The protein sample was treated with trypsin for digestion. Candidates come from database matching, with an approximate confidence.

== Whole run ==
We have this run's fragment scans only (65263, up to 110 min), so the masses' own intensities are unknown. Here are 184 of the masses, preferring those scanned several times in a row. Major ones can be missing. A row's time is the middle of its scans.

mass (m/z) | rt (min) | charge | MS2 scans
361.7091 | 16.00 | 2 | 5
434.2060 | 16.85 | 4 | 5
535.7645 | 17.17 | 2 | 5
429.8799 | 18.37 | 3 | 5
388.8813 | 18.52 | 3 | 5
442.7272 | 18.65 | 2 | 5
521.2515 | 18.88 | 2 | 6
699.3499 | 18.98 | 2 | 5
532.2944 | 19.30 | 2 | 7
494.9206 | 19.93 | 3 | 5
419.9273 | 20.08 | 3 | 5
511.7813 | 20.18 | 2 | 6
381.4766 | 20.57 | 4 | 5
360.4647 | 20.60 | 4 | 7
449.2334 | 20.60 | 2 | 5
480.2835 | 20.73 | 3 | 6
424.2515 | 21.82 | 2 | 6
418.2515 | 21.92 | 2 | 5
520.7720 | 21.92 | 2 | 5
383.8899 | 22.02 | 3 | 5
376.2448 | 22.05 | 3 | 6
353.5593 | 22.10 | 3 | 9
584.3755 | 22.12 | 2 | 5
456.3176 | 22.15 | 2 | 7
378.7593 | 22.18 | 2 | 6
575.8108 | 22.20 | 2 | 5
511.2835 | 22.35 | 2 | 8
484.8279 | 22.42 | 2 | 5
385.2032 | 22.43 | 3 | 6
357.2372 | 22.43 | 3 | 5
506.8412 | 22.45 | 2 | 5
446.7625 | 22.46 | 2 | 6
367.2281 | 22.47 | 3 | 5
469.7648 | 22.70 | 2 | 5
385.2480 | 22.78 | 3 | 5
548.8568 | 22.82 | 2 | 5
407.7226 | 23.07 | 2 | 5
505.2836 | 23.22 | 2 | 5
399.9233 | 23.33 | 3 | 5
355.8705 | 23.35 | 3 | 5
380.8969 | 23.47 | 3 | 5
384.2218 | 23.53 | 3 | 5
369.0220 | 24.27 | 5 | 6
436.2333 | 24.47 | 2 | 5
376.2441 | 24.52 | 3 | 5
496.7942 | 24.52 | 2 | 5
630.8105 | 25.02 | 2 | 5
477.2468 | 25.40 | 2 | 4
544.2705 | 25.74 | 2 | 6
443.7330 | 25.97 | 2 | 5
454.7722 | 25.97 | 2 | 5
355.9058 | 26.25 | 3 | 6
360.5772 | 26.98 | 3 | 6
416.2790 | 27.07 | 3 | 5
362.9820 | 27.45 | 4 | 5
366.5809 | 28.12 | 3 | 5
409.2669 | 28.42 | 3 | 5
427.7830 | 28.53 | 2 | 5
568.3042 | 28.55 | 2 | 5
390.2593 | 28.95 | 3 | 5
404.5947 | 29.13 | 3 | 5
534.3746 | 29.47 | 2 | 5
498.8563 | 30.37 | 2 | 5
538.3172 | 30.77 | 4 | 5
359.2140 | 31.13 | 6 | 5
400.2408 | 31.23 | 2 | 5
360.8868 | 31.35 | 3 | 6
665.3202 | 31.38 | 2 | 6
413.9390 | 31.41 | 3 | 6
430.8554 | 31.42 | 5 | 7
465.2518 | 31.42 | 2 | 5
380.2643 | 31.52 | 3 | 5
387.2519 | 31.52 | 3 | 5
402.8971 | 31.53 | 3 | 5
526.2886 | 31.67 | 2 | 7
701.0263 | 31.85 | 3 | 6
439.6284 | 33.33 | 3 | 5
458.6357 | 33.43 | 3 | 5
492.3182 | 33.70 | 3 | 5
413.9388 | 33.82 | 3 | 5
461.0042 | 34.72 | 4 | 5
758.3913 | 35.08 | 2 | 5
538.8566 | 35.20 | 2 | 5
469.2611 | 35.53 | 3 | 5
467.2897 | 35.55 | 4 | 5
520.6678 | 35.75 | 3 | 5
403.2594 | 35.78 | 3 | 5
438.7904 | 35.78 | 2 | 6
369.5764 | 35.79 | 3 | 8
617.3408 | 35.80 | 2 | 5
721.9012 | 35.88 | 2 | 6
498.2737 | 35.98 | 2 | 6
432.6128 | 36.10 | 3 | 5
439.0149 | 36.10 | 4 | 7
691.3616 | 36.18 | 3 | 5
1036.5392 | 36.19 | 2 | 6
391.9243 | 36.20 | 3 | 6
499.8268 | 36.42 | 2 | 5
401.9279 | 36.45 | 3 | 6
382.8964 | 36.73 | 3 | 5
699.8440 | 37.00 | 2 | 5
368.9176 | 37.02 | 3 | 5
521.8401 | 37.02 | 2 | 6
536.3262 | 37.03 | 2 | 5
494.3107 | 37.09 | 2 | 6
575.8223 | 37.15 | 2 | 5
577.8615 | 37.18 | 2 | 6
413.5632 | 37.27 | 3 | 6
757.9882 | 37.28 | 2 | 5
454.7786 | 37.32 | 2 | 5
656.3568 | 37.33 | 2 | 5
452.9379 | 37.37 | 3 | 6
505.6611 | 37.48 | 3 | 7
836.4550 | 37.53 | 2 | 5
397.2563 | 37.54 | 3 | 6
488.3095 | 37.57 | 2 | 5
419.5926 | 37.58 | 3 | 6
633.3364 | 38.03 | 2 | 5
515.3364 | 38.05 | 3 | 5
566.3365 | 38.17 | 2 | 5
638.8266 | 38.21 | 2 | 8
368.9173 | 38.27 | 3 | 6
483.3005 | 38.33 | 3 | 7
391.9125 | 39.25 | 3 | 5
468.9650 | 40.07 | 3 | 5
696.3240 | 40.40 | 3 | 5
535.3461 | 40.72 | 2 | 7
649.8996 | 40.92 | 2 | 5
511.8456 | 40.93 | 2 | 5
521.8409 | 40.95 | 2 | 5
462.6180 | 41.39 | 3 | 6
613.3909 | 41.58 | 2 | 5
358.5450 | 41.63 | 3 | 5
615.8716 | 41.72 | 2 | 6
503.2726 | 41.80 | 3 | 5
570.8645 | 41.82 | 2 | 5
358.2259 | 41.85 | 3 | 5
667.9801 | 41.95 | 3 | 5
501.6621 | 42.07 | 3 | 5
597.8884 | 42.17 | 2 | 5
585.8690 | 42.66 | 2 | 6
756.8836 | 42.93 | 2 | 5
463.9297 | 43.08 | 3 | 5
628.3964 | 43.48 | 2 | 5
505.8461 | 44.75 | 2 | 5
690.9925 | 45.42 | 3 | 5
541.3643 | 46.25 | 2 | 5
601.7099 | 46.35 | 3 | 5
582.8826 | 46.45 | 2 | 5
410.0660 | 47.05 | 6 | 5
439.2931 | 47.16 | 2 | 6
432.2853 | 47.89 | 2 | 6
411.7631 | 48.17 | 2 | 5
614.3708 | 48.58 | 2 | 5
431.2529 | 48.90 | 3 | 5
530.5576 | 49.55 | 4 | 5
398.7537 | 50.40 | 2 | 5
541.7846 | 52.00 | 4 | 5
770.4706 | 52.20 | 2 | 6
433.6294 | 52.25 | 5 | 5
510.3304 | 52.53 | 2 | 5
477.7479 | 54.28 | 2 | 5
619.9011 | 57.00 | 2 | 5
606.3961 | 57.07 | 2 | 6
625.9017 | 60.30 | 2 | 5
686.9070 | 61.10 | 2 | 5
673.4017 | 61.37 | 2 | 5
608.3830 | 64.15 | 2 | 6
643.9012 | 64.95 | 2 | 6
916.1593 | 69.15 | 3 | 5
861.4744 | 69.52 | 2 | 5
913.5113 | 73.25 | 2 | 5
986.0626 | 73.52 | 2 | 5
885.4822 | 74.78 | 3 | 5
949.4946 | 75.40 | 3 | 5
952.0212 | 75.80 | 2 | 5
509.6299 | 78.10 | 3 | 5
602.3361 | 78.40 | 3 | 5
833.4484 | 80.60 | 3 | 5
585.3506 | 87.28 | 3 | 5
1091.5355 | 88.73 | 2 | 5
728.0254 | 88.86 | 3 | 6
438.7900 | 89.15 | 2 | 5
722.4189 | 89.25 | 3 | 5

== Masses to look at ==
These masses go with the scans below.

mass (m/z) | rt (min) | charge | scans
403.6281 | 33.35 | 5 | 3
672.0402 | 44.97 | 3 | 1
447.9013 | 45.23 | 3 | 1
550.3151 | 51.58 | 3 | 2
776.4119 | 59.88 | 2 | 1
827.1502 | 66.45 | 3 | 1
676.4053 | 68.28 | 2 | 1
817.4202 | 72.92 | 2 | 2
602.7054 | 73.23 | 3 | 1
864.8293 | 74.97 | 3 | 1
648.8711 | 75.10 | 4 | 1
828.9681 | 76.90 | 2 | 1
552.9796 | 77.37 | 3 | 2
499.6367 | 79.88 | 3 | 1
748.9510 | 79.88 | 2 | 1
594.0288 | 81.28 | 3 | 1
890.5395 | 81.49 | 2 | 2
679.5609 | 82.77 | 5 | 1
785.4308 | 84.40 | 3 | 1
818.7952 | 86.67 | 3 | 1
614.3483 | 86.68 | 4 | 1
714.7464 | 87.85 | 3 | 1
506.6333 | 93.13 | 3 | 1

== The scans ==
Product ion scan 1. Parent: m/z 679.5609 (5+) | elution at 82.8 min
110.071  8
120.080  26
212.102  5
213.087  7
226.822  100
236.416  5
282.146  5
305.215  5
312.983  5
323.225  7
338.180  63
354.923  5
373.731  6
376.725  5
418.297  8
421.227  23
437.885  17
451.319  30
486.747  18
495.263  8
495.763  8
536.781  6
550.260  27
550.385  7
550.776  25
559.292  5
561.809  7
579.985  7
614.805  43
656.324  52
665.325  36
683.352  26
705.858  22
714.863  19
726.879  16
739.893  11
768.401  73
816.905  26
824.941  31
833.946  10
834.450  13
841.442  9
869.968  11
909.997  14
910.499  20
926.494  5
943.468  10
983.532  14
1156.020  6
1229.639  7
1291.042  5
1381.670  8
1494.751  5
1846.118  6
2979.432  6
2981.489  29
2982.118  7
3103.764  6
Fragment ions: 451.319: y1 +K(tmtpro), 561.809: y6++, 683.352: y8++ +NE, 739.893: y9++ +I, 768.401: y10++ +G, 824.941: y11++ +L, 909.997: y13++ +GI, 983.532: y14++ +F, 418.297: b1 +(tmtpro)-I, 841.442: b5, 421.227: b5++, 486.747: b6++ +M, 550.776: b7++ +Q, 614.805: b8++ +Q, 665.325: b9++ +T, 714.863: b10++ +V, 816.905: b12++ +FG, 656.324: b9-H2O++, 705.858: b10-H2O++, 110.071: imm H, 120.080: imm F, 305.215: cleaved tag, 910.499: y13++ iso1
Ranking:
1. (tmtpro)-IHNGDMQQTVFGILGINEEEQREK(tmtpro) - confident

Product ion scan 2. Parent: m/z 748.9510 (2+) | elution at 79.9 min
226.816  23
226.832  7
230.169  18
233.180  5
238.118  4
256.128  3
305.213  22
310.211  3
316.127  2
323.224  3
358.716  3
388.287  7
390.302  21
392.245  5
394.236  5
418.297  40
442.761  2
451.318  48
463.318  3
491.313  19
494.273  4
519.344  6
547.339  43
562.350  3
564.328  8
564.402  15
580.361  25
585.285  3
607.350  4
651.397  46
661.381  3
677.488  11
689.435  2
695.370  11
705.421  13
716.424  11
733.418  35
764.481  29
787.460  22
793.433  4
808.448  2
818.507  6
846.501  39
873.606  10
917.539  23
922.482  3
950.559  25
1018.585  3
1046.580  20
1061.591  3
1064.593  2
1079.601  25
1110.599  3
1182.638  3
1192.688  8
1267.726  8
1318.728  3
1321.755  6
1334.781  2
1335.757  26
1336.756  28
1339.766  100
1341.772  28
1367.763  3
Fragment ions: 451.318: y1 +K(tmtpro), 580.361: y2 +E, 651.397: y3 +A, 764.481: y4 +L, 950.559: y5 +W, 1079.601: y6 +E, 418.297: b1 +(tmtpro)-I, 547.339: b2 +E, 733.418: b3 +W, 846.501: b4 +L, 917.539: b5 +A, 1046.580: b6 +E, 562.350: y2-H2O, 1061.591: y6-H2O, 390.302: a1, 519.344: a2, 705.421: a3, 818.507: a4, 1018.585: a6, 316.127: int(EW), 305.213: cleaved tag
Ranking:
1. (tmtpro)-IEWLAEK(tmtpro) - tentative
2. (tmtpro)-LEWLAEK(tmtpro) - tentative

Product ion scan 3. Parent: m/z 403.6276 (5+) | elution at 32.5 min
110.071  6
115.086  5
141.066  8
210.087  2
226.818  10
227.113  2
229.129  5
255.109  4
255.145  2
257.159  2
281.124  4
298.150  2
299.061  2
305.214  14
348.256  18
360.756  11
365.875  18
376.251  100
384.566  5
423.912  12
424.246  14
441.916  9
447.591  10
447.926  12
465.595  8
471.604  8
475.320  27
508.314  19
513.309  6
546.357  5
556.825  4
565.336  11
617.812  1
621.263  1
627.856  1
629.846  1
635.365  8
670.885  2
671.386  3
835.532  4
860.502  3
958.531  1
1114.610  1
Fragment ions: 360.756: y3++ +LK(tmtpro)R, 835.532: y4 +D, 376.251: b1 +(tmtpro)-A, 475.320: b2 +V, 546.357: b3 +A, 348.256: a1, 305.214: cleaved tag
Ranking:
1. (tmtpro)-AVAAGM(ox)NPM(ox)DLK(tmtpro)R - fairly confident

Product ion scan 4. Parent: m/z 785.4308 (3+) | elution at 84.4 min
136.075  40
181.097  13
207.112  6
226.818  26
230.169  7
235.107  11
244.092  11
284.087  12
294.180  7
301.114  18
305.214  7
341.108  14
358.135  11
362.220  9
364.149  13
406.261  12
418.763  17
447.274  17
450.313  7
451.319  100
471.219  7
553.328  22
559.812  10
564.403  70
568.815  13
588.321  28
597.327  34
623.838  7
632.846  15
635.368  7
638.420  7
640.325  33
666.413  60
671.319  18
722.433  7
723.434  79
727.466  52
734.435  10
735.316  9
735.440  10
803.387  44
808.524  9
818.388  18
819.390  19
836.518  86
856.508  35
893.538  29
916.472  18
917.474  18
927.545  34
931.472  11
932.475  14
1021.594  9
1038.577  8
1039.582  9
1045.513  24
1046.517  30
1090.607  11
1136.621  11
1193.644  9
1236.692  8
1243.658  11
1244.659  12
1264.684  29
Fragment ions: 451.319: y1 +K(tmtpro), 564.403: y2 +L, 727.466: y3 +Y, 856.508: y4 +E, 927.545: y5 +A, 1090.607: y6 +Y, 406.261: b1 +(tmtpro)-T, 553.328: b2 +F, 666.413: b3 +I, 723.434: b4 +G, 836.518: b5 +L, 893.538: b6 +G, 1021.594: b7 +Q, 1136.621: b8 +D, 1193.644: b9 +G, 1264.684: b10 +A, 638.420: a3, 808.524: a5, 1236.692: a10, 207.112: int(AY-CO), 235.107: int(AY), 244.092: int(QD), 301.114: int(GQD), 358.135: int(GQDG), 364.149: int(YAE), 136.075: imm Y, 305.214: cleaved tag
Ranking:
1. (tmtpro)-TFIGLGQDGAYAEYLK(tmtpro) - confident
Probable second peptide in the scan: (tmtpro)-DGYYLEPTILFGQNNM(ox)R, 3+, precursor 784.39. Ions: 640.325: b3, 735.316: y6, 803.387: b4, 916.472: b5, 1045.513: b6

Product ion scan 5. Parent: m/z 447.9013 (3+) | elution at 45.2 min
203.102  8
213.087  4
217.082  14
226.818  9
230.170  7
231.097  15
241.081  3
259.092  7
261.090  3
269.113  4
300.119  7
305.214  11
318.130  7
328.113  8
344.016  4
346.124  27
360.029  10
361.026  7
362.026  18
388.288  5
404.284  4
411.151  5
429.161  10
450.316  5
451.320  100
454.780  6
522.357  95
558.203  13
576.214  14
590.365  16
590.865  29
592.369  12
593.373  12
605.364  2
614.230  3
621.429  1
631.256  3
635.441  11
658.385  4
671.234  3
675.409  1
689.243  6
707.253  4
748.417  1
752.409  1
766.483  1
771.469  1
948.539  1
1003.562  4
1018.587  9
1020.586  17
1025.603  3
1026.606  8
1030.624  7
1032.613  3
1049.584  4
Fragment ions: 451.320: y1 +K(tmtpro), 522.357: y2 +A, 635.441: y3 +L, 766.483: y4 +M, 231.097: b2 +TE, 318.130: b3 +S, 576.214: b5 +EE, 707.253: b6 +M, 213.087: b2-H2O, 300.119: b3-H2O, 429.161: b4-H2O, 558.203: b5-H2O, 689.243: b6-H2O, 203.102: a2, 217.082: int(ES), 241.081: int(EE-H2O), 259.092: int(EE), 261.090: int(EM), 328.113: int(ESE-H2O), 346.124: int(ESE), 305.214: cleaved tag
Ranking:
1. TESEEMLAK(tmtpro) - confident

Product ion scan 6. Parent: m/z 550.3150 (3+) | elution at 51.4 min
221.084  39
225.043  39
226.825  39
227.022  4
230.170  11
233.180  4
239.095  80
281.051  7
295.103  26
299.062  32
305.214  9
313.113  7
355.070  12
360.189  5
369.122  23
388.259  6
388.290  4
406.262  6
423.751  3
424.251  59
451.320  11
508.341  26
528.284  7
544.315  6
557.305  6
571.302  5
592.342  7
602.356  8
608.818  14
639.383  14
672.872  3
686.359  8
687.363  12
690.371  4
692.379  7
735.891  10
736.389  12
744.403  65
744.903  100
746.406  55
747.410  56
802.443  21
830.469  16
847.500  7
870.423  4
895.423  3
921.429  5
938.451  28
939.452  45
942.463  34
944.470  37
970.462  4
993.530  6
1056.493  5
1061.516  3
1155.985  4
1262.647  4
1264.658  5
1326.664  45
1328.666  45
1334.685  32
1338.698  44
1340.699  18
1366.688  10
Fragment ions: 451.320: y1 +K(tmtpro), 508.341: y2 +G, 639.383: y3 +M, 802.443: y4 +Y, 406.262: b1 +(tmtpro)-T, 847.500: b5, 424.251: b5++, 571.302: b7++ +YM, 602.356: b3-NH3, 830.469: b5-NH3, 993.530: b6-NH3, 544.315: precursor-H2O+++, 305.214: cleaved tag
Ranking:
1. (tmtpro)-TGRLDYMGK(tmtpro) - fairly confident

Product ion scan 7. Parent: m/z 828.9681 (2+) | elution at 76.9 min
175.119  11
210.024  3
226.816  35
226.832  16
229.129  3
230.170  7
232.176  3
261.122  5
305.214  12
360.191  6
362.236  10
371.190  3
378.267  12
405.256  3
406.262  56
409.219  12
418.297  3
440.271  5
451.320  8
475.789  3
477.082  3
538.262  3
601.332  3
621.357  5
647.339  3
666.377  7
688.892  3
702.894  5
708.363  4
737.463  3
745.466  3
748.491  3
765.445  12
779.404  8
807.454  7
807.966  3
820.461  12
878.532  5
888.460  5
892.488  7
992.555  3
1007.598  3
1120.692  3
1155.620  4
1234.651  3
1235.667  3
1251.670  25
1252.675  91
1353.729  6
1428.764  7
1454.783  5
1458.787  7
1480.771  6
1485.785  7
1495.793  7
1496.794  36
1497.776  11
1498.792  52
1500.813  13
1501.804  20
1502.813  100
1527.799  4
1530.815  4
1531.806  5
Fragment ions: 175.119: y1 +R, 409.219: y3 +YA, 538.262: y4 +E, 708.363: y6 +GL, 779.404: y7 +A, 892.488: y8 +I, 1251.670: y11 +PYV, 406.262: b1 +(tmtpro)-T, 666.377: b3 +PY, 765.445: b4 +V, 878.532: b5 +I, 229.129: y2-NH3, 1234.651: y11-NH3, 378.267: a1, 360.191: int(PYV), 371.190: int(AGLE), 601.332: int(PYVIAG), 305.214: cleaved tag
Ranking:
1. (tmtpro)-TPYVIAGLEYAR - confident

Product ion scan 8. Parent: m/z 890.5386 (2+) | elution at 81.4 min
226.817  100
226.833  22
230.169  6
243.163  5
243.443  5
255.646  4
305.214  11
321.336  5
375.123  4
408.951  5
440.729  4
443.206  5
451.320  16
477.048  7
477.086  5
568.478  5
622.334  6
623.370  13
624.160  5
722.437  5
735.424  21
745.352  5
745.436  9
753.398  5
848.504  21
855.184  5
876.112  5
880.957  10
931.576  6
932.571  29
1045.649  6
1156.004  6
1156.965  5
Fragment ions: 451.320: y1 +K(tmtpro), 623.370: y3 +GD, 722.437: y4 +V, 932.571: y6 +PL, 1045.649: y7 +L, 622.334: b3 +(tmtpro)-SET, 735.424: b4 +L, 848.504: b5 +L, 305.214: cleaved tag
Ranking:
1. (tmtpro)-SETLLPLVGDK(tmtpro) - confident

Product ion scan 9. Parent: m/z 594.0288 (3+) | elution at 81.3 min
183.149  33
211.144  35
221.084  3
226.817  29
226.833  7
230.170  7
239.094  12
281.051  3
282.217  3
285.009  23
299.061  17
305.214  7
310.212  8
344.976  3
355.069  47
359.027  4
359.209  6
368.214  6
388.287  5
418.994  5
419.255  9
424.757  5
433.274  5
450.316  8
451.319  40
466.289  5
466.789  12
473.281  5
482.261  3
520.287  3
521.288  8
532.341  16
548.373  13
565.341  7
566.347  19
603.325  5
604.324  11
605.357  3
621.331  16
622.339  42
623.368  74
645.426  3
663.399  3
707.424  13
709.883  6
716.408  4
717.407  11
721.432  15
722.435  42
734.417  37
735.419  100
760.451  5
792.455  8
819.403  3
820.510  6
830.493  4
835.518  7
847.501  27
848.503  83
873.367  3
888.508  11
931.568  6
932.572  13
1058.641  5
The same neutral mass as scan 8, at another charge and at about the same time. The peaks in common include that scan's b3, b4, b5, y1, y3, y4 and y6.
Fragment ions: 451.319: y1 +K(tmtpro), 566.347: y2 +D, 623.368: y3 +G, 722.435: y4 +V, 835.518: y5 +L, 932.572: y6 +P, 466.789: y6++, 521.288: b2 +(tmtpro)-SE, 622.339: b3 +T, 735.419: b4 +L, 848.503: b5 +L, 1058.641: b7 +PL, 605.357: y3-H2O, 604.324: b3-H2O, 717.407: b4-H2O, 830.493: b5-H2O, 707.424: a4, 820.510: a5, 183.149: int(LP-CO), 211.144: int(LP), 310.212: int(PLV), 482.261: int(PLVGD), 305.214: cleaved tag
Ranking:
1. (tmtpro)-SETLLPLVGDK(tmtpro) - confident

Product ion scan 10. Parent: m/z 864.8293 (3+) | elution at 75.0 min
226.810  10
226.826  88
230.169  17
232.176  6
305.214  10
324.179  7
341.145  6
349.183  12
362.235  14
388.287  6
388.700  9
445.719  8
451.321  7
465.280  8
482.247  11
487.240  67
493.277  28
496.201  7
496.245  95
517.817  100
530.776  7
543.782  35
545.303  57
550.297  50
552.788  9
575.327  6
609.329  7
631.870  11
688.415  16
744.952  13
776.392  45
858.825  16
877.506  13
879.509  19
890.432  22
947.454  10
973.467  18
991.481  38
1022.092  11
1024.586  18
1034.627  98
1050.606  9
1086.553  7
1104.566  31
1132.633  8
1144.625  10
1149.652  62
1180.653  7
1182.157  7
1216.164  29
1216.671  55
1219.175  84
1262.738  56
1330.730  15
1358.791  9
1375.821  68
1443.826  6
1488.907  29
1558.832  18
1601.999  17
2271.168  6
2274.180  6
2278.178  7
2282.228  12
Fragment ions: 349.183: y3 +SSR, 545.303: y5 +PV, 1034.627: y7 +GK(tmtpro), 517.817: y7++, 1149.652: y8 +D, 575.327: y8++, 1262.738: y9 +I, 631.870: y9++, 1375.821: y10 +L, 688.415: y10++, 1488.907: y11 +I, 744.952: y11++, 1601.999: y12 +L, 1022.092: y16++, 1050.606: y17++ +G, 362.235: b1 +(tmtpro)-G, 493.277: b2 +M, 550.297: b3 +G, 776.392: b5 +PE, 890.432: b6 +N, 991.481: b7 +T, 1104.566: b8 +L, 1330.730: b10 +IL, 1443.826: b11 +I, 1558.832: b12 +D, 1024.586: b14++ +GK(tmtpro), 1132.633: y8-NH3, 1358.791: y10-NH3, 973.467: b7-H2O, 1086.553: b8-H2O, 465.280: a2, 858.825: precursor-H2O+++, 341.145: int(PEN), 305.214: cleaved tag
Ranking:
1. (tmtpro)-GMGPENTLILIDGK(tmtpro)PVSSR - confident

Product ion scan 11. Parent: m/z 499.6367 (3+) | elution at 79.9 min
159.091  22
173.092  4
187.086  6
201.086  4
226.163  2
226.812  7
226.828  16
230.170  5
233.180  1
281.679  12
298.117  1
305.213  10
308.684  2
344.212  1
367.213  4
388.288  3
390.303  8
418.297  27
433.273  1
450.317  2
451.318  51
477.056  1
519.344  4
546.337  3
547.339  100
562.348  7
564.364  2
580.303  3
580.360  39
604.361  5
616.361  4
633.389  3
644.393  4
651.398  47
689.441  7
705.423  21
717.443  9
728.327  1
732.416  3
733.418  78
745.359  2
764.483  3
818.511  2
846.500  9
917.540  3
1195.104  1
Fragment ions: 451.318: y1 +K(tmtpro), 226.163: y1++, 580.360: y2 +E, 651.398: y3 +A, 764.483: y4 +L, 418.297: b1 +(tmtpro)-I, 547.339: b2 +E, 733.418: b3 +W, 846.500: b4 +L, 917.540: b5 +A, 562.348: y2-H2O, 281.679: y2-H2O++, 633.389: y3-H2O, 390.303: a1, 519.344: a2, 705.423: a3, 818.511: a4, 173.092: int(AE-CO), 201.086: int(AE), 159.091: imm W, 305.213: cleaved tag
Ranking:
1. (tmtpro)-IEWLAEK(tmtpro) - tentative
2. (tmtpro)-LEWLAEK(tmtpro) - tentative

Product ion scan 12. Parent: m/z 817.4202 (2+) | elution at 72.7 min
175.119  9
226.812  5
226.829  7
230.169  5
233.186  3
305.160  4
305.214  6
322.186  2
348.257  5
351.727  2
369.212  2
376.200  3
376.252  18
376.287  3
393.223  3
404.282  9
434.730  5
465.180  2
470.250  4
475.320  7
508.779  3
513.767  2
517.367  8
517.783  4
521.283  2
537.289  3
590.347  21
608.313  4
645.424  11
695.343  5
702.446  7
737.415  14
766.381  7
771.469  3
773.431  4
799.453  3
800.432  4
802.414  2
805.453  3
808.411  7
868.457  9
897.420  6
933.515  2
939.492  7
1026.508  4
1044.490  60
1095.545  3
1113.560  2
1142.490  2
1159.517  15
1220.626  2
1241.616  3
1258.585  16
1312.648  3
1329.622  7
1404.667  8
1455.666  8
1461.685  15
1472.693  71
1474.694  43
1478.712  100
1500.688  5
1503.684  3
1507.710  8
Fragment ions: 175.119: y1 +R, 322.186: y2 +F, 393.223: y3 +A, 521.283: y4 +Q, 608.313: y5 +S, 695.343: y6 +S, 766.381: y7 +A, 897.420: y8 +M, 1044.490: y9 +F, 1159.517: y10 +D, 1258.585: y11 +V, 376.252: b1 +(tmtpro)-A, 475.320: b2 +V, 590.347: b3 +D, 737.415: b4 +F, 868.457: b5 +M, 939.492: b6 +A, 1026.508: b7 +S, 1113.560: b8 +S, 1241.616: b9 +Q, 1312.648: b10 +A, 305.160: y2-NH3, 376.200: y3-NH3, 1142.490: y10-NH3, 1095.545: b8-H2O, 348.257: a1, 808.411: precursor-H2O++, 465.180: int(DFMA), 305.214: cleaved tag
Ranking:
1. (tmtpro)-AVDFMASSQAFR - confident

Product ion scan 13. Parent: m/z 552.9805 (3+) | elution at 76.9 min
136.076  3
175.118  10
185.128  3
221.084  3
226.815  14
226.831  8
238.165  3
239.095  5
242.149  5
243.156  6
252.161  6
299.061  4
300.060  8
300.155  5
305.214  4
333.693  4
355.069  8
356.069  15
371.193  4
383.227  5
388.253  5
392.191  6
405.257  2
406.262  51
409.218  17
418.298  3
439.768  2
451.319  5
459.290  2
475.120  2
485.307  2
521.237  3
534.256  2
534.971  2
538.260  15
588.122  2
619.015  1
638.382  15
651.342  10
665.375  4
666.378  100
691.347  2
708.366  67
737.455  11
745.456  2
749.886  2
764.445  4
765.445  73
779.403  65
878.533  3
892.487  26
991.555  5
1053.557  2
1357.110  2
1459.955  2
The same neutral mass as scan 7, at another charge and at about the same time. Recurring here: scan 7's b4, b5, y1, y3, y4, y6, y7 and y8.
Fragment ions: 175.118: y1 +R, 409.218: y3 +YA, 538.260: y4 +E, 651.342: y5 +L, 708.366: y6 +G, 779.403: y7 +A, 892.487: y8 +I, 991.555: y9 +V, 406.262: b1 +(tmtpro)-T, 666.378: b3 +PY, 765.445: b4 +V, 878.533: b5 +I, 392.191: y3-NH3, 521.237: y4-NH3, 485.307: b2-H2O, 638.382: a3, 737.455: a4, 185.128: int(IA), 242.149: int(IAG), 300.155: int(GLE), 371.193: int(AGLE), 136.076: imm Y, 305.214: cleaved tag
Ranking:
1. (tmtpro)-TPYVIAGLEYAR - confident

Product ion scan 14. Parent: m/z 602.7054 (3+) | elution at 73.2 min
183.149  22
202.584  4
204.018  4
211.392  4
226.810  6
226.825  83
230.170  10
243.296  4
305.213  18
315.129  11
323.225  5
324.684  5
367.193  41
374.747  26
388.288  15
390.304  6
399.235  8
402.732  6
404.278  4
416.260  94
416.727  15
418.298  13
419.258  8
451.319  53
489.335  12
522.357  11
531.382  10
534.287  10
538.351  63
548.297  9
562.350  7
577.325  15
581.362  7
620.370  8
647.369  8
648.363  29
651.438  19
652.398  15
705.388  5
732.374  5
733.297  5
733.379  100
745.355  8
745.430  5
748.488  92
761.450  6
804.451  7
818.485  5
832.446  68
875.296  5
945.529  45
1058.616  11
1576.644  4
Fragment ions: 451.319: y1 +K(tmtpro), 538.351: y2 +S, 651.438: y3 +L, 748.488: y4 +P, 374.747: y4++, 419.258: b1 +(tmtpro)-N, 733.379: b4 +GQE, 832.446: b5 +V, 945.529: b6 +L, 1058.616: b7 +I, 705.388: a4, 804.451: a5, 315.129: int(GQE), 305.213: cleaved tag
Ranking:
1. (tmtpro)-NGQEVLIPLSK(tmtpro) - confident

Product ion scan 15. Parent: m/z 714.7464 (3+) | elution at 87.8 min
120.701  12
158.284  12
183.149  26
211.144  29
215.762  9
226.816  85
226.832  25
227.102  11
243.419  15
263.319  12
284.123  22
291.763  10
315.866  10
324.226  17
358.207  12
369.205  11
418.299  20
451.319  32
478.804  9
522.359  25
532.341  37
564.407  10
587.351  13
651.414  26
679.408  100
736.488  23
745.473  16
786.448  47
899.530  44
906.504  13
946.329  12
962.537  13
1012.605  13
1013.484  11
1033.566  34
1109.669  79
Fragment ions: 587.351: y5, 358.207: y6++ +Q, 786.448: y7 +A, 899.530: y8 +L, 1109.669: y10 +PL, 418.299: b1 +(tmtpro)-I, 532.341: b2 +N, 679.408: b3 +F, 1033.566: b7, 651.414: a3, 183.149: int(PL-CO), 211.144: int(PL), 227.102: int(PE), 284.123: int(PEG), 324.226: int(PLL)
Ranking:
1. (tmtpro)-INFPEGAPLLAQAELVR - confident

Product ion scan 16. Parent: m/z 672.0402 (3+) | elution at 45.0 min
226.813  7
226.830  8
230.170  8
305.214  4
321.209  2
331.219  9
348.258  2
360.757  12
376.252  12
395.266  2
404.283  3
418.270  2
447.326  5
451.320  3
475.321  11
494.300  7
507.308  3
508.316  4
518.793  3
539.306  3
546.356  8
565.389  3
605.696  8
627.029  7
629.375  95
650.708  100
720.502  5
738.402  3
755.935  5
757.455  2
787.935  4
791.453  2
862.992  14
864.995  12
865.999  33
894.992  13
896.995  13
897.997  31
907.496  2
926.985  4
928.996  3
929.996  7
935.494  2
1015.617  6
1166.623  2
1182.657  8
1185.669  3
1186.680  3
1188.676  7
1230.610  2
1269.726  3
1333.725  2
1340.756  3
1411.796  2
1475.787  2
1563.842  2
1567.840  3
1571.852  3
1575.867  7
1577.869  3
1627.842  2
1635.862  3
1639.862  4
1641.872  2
The same neutral mass as scan 3, in a different charge state, but 12 min later. Shared peaks include scan 3's b1, b2, b3 and y3++.
Fragment ions: 720.502: y3 +LK(tmtpro)R, 360.757: y3++, 418.270: y4++ +D, 376.252: b1 +(tmtpro)-A, 475.321: b2 +V, 546.356: b3 +A, 935.494: b7, 1015.617: y6-CH4SO, 1333.725: y9-CH4SO, 1475.787: y11-CH4SO, 757.455: b6-CH4SO, 1230.610: b10-CH4SO, 348.258: a1, 447.326: a2, 907.496: a7, 650.708: precursor-CH4SO+++, 305.214: cleaved tag
Ranking:
1. (tmtpro)-AVAAGM(ox)NPM(ox)DLK(tmtpro)R - fairly confident

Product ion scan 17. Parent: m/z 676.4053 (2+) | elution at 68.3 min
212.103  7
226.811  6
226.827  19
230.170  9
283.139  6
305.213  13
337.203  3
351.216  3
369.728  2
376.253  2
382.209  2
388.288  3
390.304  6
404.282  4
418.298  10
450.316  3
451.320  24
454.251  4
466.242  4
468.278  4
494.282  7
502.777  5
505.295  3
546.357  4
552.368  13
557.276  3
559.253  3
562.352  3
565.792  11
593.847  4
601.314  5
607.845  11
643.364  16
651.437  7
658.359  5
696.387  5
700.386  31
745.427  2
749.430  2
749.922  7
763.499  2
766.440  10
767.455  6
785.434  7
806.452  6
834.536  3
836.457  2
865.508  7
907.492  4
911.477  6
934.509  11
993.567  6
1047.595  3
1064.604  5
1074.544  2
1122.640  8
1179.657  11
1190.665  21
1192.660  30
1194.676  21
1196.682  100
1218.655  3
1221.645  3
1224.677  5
Fragment ions: 749.430: y6, 806.452: y7 +G, 934.509: y8 +Q, 418.298: b1 +(tmtpro)-L, 546.357: b2 +Q, 766.440: b4 +GY, 865.508: b5 +V, 993.567: b6 +Q, 1064.604: b7 +A, 390.304: a1, 305.213: cleaved tag
Ranking:
1. (tmtpro)-LQGYVQALR - fairly confident

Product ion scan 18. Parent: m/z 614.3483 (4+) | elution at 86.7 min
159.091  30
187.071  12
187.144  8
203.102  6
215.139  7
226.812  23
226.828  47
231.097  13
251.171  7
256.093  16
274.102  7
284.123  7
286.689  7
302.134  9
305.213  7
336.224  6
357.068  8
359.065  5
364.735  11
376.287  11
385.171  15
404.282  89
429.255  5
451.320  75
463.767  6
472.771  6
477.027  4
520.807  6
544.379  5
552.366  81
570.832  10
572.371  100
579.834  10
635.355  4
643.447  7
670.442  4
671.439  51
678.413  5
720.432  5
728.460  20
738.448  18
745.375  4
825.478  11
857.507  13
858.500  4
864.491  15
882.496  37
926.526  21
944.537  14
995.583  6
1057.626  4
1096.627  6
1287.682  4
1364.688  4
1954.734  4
Fragment ions: 451.320: y1 +K(tmtpro), 552.366: y2 +T, 738.448: y3 +W, 825.478: y4 +S, 882.496: y5 +G, 995.583: y6 +I, 1096.627: y7 +T, 404.282: b1 +(tmtpro)-V, 572.371: b3 +PA, 671.439: b4 +V, 728.460: b5 +G, 857.507: b6 +E, 944.537: b7 +S, 1057.626: b8 +I, 720.432: y3-H2O, 864.491: y5-H2O, 926.526: b7-H2O, 376.287: a1, 544.379: a3, 643.447: a4, 187.071: int(GE), 187.144: int(IT-CO), 203.102: int(TE-CO), 215.139: int(IT), 231.097: int(TE), 256.093: int(GES-H2O), 274.102: int(GES), 284.123: int(TEA-H2O), 302.134: int(TEA), 159.091: imm W, 305.213: cleaved tag
Ranking:
1. (tmtpro)-VPAVGESITEATIGSWTK(tmtpro) - confident

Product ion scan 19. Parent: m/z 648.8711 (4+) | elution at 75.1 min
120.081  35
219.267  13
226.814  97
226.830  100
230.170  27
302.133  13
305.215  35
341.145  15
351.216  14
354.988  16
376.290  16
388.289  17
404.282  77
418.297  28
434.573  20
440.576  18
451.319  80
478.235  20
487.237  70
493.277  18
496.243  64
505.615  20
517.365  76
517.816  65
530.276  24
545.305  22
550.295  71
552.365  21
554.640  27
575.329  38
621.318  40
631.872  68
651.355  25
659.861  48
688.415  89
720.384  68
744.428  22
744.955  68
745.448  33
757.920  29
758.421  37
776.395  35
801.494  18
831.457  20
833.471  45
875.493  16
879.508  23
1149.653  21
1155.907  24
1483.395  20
The same neutral mass as scan 10, in a different charge state and at about the same time. Recurring here: that scan's b5, y5, y7++, y8, y8++, y9++, y10++ and y11++.
Fragment ions: 545.305: y5, 517.816: y7++ +GK(tmtpro), 1149.653: y8 +D, 575.329: y8++, 631.872: y9++ +I, 688.415: y10++ +L, 744.955: y11++ +I, 801.494: y12++ +L, 744.428: y18+++, 493.277: b2 +(tmtpro)-GM, 550.295: b3 +G, 776.395: b5 +PE, 341.145: int(PEN), 305.215: cleaved tag
Ranking:
1. (tmtpro)-GMGPENTLILIDGK(tmtpro)PVSSR - confident

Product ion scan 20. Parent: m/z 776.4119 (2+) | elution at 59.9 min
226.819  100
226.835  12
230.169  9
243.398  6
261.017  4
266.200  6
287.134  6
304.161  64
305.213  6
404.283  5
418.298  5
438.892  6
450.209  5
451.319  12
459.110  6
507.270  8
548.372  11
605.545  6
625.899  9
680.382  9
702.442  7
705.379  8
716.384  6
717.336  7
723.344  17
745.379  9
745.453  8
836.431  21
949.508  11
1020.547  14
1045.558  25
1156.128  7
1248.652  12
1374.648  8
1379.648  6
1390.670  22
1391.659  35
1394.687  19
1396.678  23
Fragment ions: 304.161: y2 +ER, 716.384: y6, 1045.558: y9 +SEI, 507.270: b2 +(tmtpro)-SD, 723.344: b4 +SE, 836.431: b5 +I, 949.508: b6 +L, 1020.547: b7 +A, 1248.652: b9 +ID, 287.134: y2-NH3, 305.213: cleaved tag
Ranking:
1. (tmtpro)-SDSEILAIDER - confident

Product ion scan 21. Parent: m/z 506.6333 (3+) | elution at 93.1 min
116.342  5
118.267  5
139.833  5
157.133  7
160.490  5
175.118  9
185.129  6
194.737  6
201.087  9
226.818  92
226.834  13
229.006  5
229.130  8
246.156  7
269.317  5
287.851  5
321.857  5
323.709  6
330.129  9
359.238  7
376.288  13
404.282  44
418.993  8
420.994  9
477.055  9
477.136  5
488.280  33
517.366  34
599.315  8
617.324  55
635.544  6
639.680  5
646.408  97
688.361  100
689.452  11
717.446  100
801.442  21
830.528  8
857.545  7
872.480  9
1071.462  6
Fragment ions: 175.118: y1 +R, 246.156: y2 +A, 359.238: y3 +L, 488.280: y4 +E, 617.324: y5 +E, 688.361: y6 +A, 801.442: y7 +L, 872.480: y8 +A, 404.282: b1 +(tmtpro)-V, 517.366: b2 +L, 646.408: b3 +E, 717.446: b4 +A, 830.528: b5 +L, 229.130: y2-NH3, 599.315: y5-H2O, 376.288: a1, 689.452: a4, 157.133: int(AL-CO), 185.129: int(AL), 201.087: int(EA), 330.129: int(AEE)
Ranking:
1. (tmtpro)-VLEALAEELAR - confident

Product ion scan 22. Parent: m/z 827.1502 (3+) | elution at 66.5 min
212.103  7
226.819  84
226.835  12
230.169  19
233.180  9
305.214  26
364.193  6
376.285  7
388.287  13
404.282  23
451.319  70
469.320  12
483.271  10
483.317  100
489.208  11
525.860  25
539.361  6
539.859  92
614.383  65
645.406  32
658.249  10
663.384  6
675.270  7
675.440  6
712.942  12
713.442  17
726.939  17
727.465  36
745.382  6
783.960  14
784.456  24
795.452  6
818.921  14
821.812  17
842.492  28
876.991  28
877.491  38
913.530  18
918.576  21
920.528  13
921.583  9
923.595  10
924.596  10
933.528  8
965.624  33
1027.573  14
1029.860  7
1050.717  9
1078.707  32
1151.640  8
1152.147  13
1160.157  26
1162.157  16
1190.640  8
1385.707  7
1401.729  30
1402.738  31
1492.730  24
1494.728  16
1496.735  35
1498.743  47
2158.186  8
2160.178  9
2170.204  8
Fragment ions: 451.319: y1 +K(tmtpro), 614.383: y2 +Y, 727.465: y3 +L, 842.492: y4 +D, 913.530: y5 +A, 1027.573: y6 +N, 1190.640: y7 +Y, 1401.729: y9 +PN, 404.282: b1 +(tmtpro)-V, 965.624: b3 +K(tmtpro)E, 483.317: b3++, 1078.707: b4 +I, 539.859: b4++, 645.406: b6++ +PN, 726.939: b7++ +Y, 783.960: b8++ +N, 876.991: b10++ +AD, 933.528: b11++ +L, 376.285: a1, 1050.717: a4, 212.103: int(PN), 489.208: int(PNYN), 675.270: int(PNYNAD), 305.214: cleaved tag, 784.456: b8++ iso1, 877.491: b10++ iso1, 1402.738: y9 iso1
Ranking:
1. (tmtpro)-VK(tmtpro)EIPNYNADLYK(tmtpro) - confident

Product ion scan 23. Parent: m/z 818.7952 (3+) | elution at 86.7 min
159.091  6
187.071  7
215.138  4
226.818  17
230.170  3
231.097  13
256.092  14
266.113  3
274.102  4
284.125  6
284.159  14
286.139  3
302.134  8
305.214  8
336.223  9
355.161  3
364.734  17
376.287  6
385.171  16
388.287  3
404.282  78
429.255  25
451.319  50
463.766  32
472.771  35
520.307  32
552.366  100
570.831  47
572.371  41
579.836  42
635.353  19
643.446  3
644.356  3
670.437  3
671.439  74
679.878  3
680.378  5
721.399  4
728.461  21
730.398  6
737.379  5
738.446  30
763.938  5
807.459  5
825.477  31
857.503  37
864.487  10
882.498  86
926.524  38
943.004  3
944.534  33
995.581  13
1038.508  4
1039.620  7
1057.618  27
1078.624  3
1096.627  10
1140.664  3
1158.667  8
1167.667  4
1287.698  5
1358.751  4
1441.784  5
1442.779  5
The same neutral mass as scan 18, in a different charge state and at about the same time. The peaks in common include that scan's b8, y1, y2, y3, y4, y5, y6 and y7.
Fragment ions: 451.319: y1 +K(tmtpro), 552.366: y2 +T, 738.446: y3 +W, 825.477: y4 +S, 882.498: y5 +G, 995.581: y6 +I, 1096.627: y7 +T, 1167.667: y8 +A, 404.282: b1 +(tmtpro)-V, 572.371: b3 +PA, 671.439: b4 +V, 728.461: b5 +G, 857.503: b6 +E, 944.534: b7 +S, 1057.618: b8 +I, 1158.667: b9 +T, 1287.698: b10 +E, 1358.751: b11 +A, 807.459: y4-H2O, 864.487: y5-H2O, 1078.624: y7-H2O, 926.524: b7-H2O, 1140.664: b9-H2O, 1441.784: b12-H2O, 376.287: a1, 643.446: a4, 187.071: int(GE), 215.138: int(IT), 231.097: int(TE), 256.092: int(GES-H2O), 274.102: int(GES), 284.125: int(TEA-H2O), 286.139: int(VGE), 302.134: int(TEA), 159.091: imm W, 305.214: cleaved tag, 1442.779: b12-H2O iso1
Ranking:
1. (tmtpro)-VPAVGESITEATIGSWTK(tmtpro) - confident

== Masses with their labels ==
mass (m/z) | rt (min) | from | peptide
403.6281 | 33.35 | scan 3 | (tmtpro)-AVAAGM(ox)NPM(ox)DLK(tmtpro)R
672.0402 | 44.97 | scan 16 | (tmtpro)-AVAAGM(ox)NPM(ox)DLK(tmtpro)R
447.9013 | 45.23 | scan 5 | TESEEMLAK(tmtpro)
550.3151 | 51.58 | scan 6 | (tmtpro)-TGRLDYMGK(tmtpro)
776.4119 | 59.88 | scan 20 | (tmtpro)-SDSEILAIDER
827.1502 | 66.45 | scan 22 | (tmtpro)-VK(tmtpro)EIPNYNADLYK(tmtpro)
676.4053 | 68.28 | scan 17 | (tmtpro)-LQGYVQALR
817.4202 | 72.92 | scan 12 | (tmtpro)-AVDFMASSQAFR
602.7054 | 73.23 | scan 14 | (tmtpro)-NGQEVLIPLSK(tmtpro)
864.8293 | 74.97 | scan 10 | (tmtpro)-GMGPENTLILIDGK(tmtpro)PVSSR
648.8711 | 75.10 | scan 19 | (tmtpro)-GMGPENTLILIDGK(tmtpro)PVSSR
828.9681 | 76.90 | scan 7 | (tmtpro)-TPYVIAGLEYAR
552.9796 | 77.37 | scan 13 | (tmtpro)-TPYVIAGLEYAR
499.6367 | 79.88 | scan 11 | (tmtpro)-IEWLAEK(tmtpro) (I or L uncertain)
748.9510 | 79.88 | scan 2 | (tmtpro)-IEWLAEK(tmtpro) (I or L uncertain)
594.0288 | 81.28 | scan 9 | (tmtpro)-SETLLPLVGDK(tmtpro)
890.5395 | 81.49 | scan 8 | (tmtpro)-SETLLPLVGDK(tmtpro)
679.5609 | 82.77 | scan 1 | (tmtpro)-IHNGDMQQTVFGILGINEEEQREK(tmtpro)
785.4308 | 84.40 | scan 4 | (tmtpro)-TFIGLGQDGAYAEYLK(tmtpro)
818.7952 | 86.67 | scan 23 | (tmtpro)-VPAVGESITEATIGSWTK(tmtpro)
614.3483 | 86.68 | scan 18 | (tmtpro)-VPAVGESITEATIGSWTK(tmtpro)
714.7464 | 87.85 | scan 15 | (tmtpro)-INFPEGAPLLAQAELVR
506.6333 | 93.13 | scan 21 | (tmtpro)-VLEALAEELAR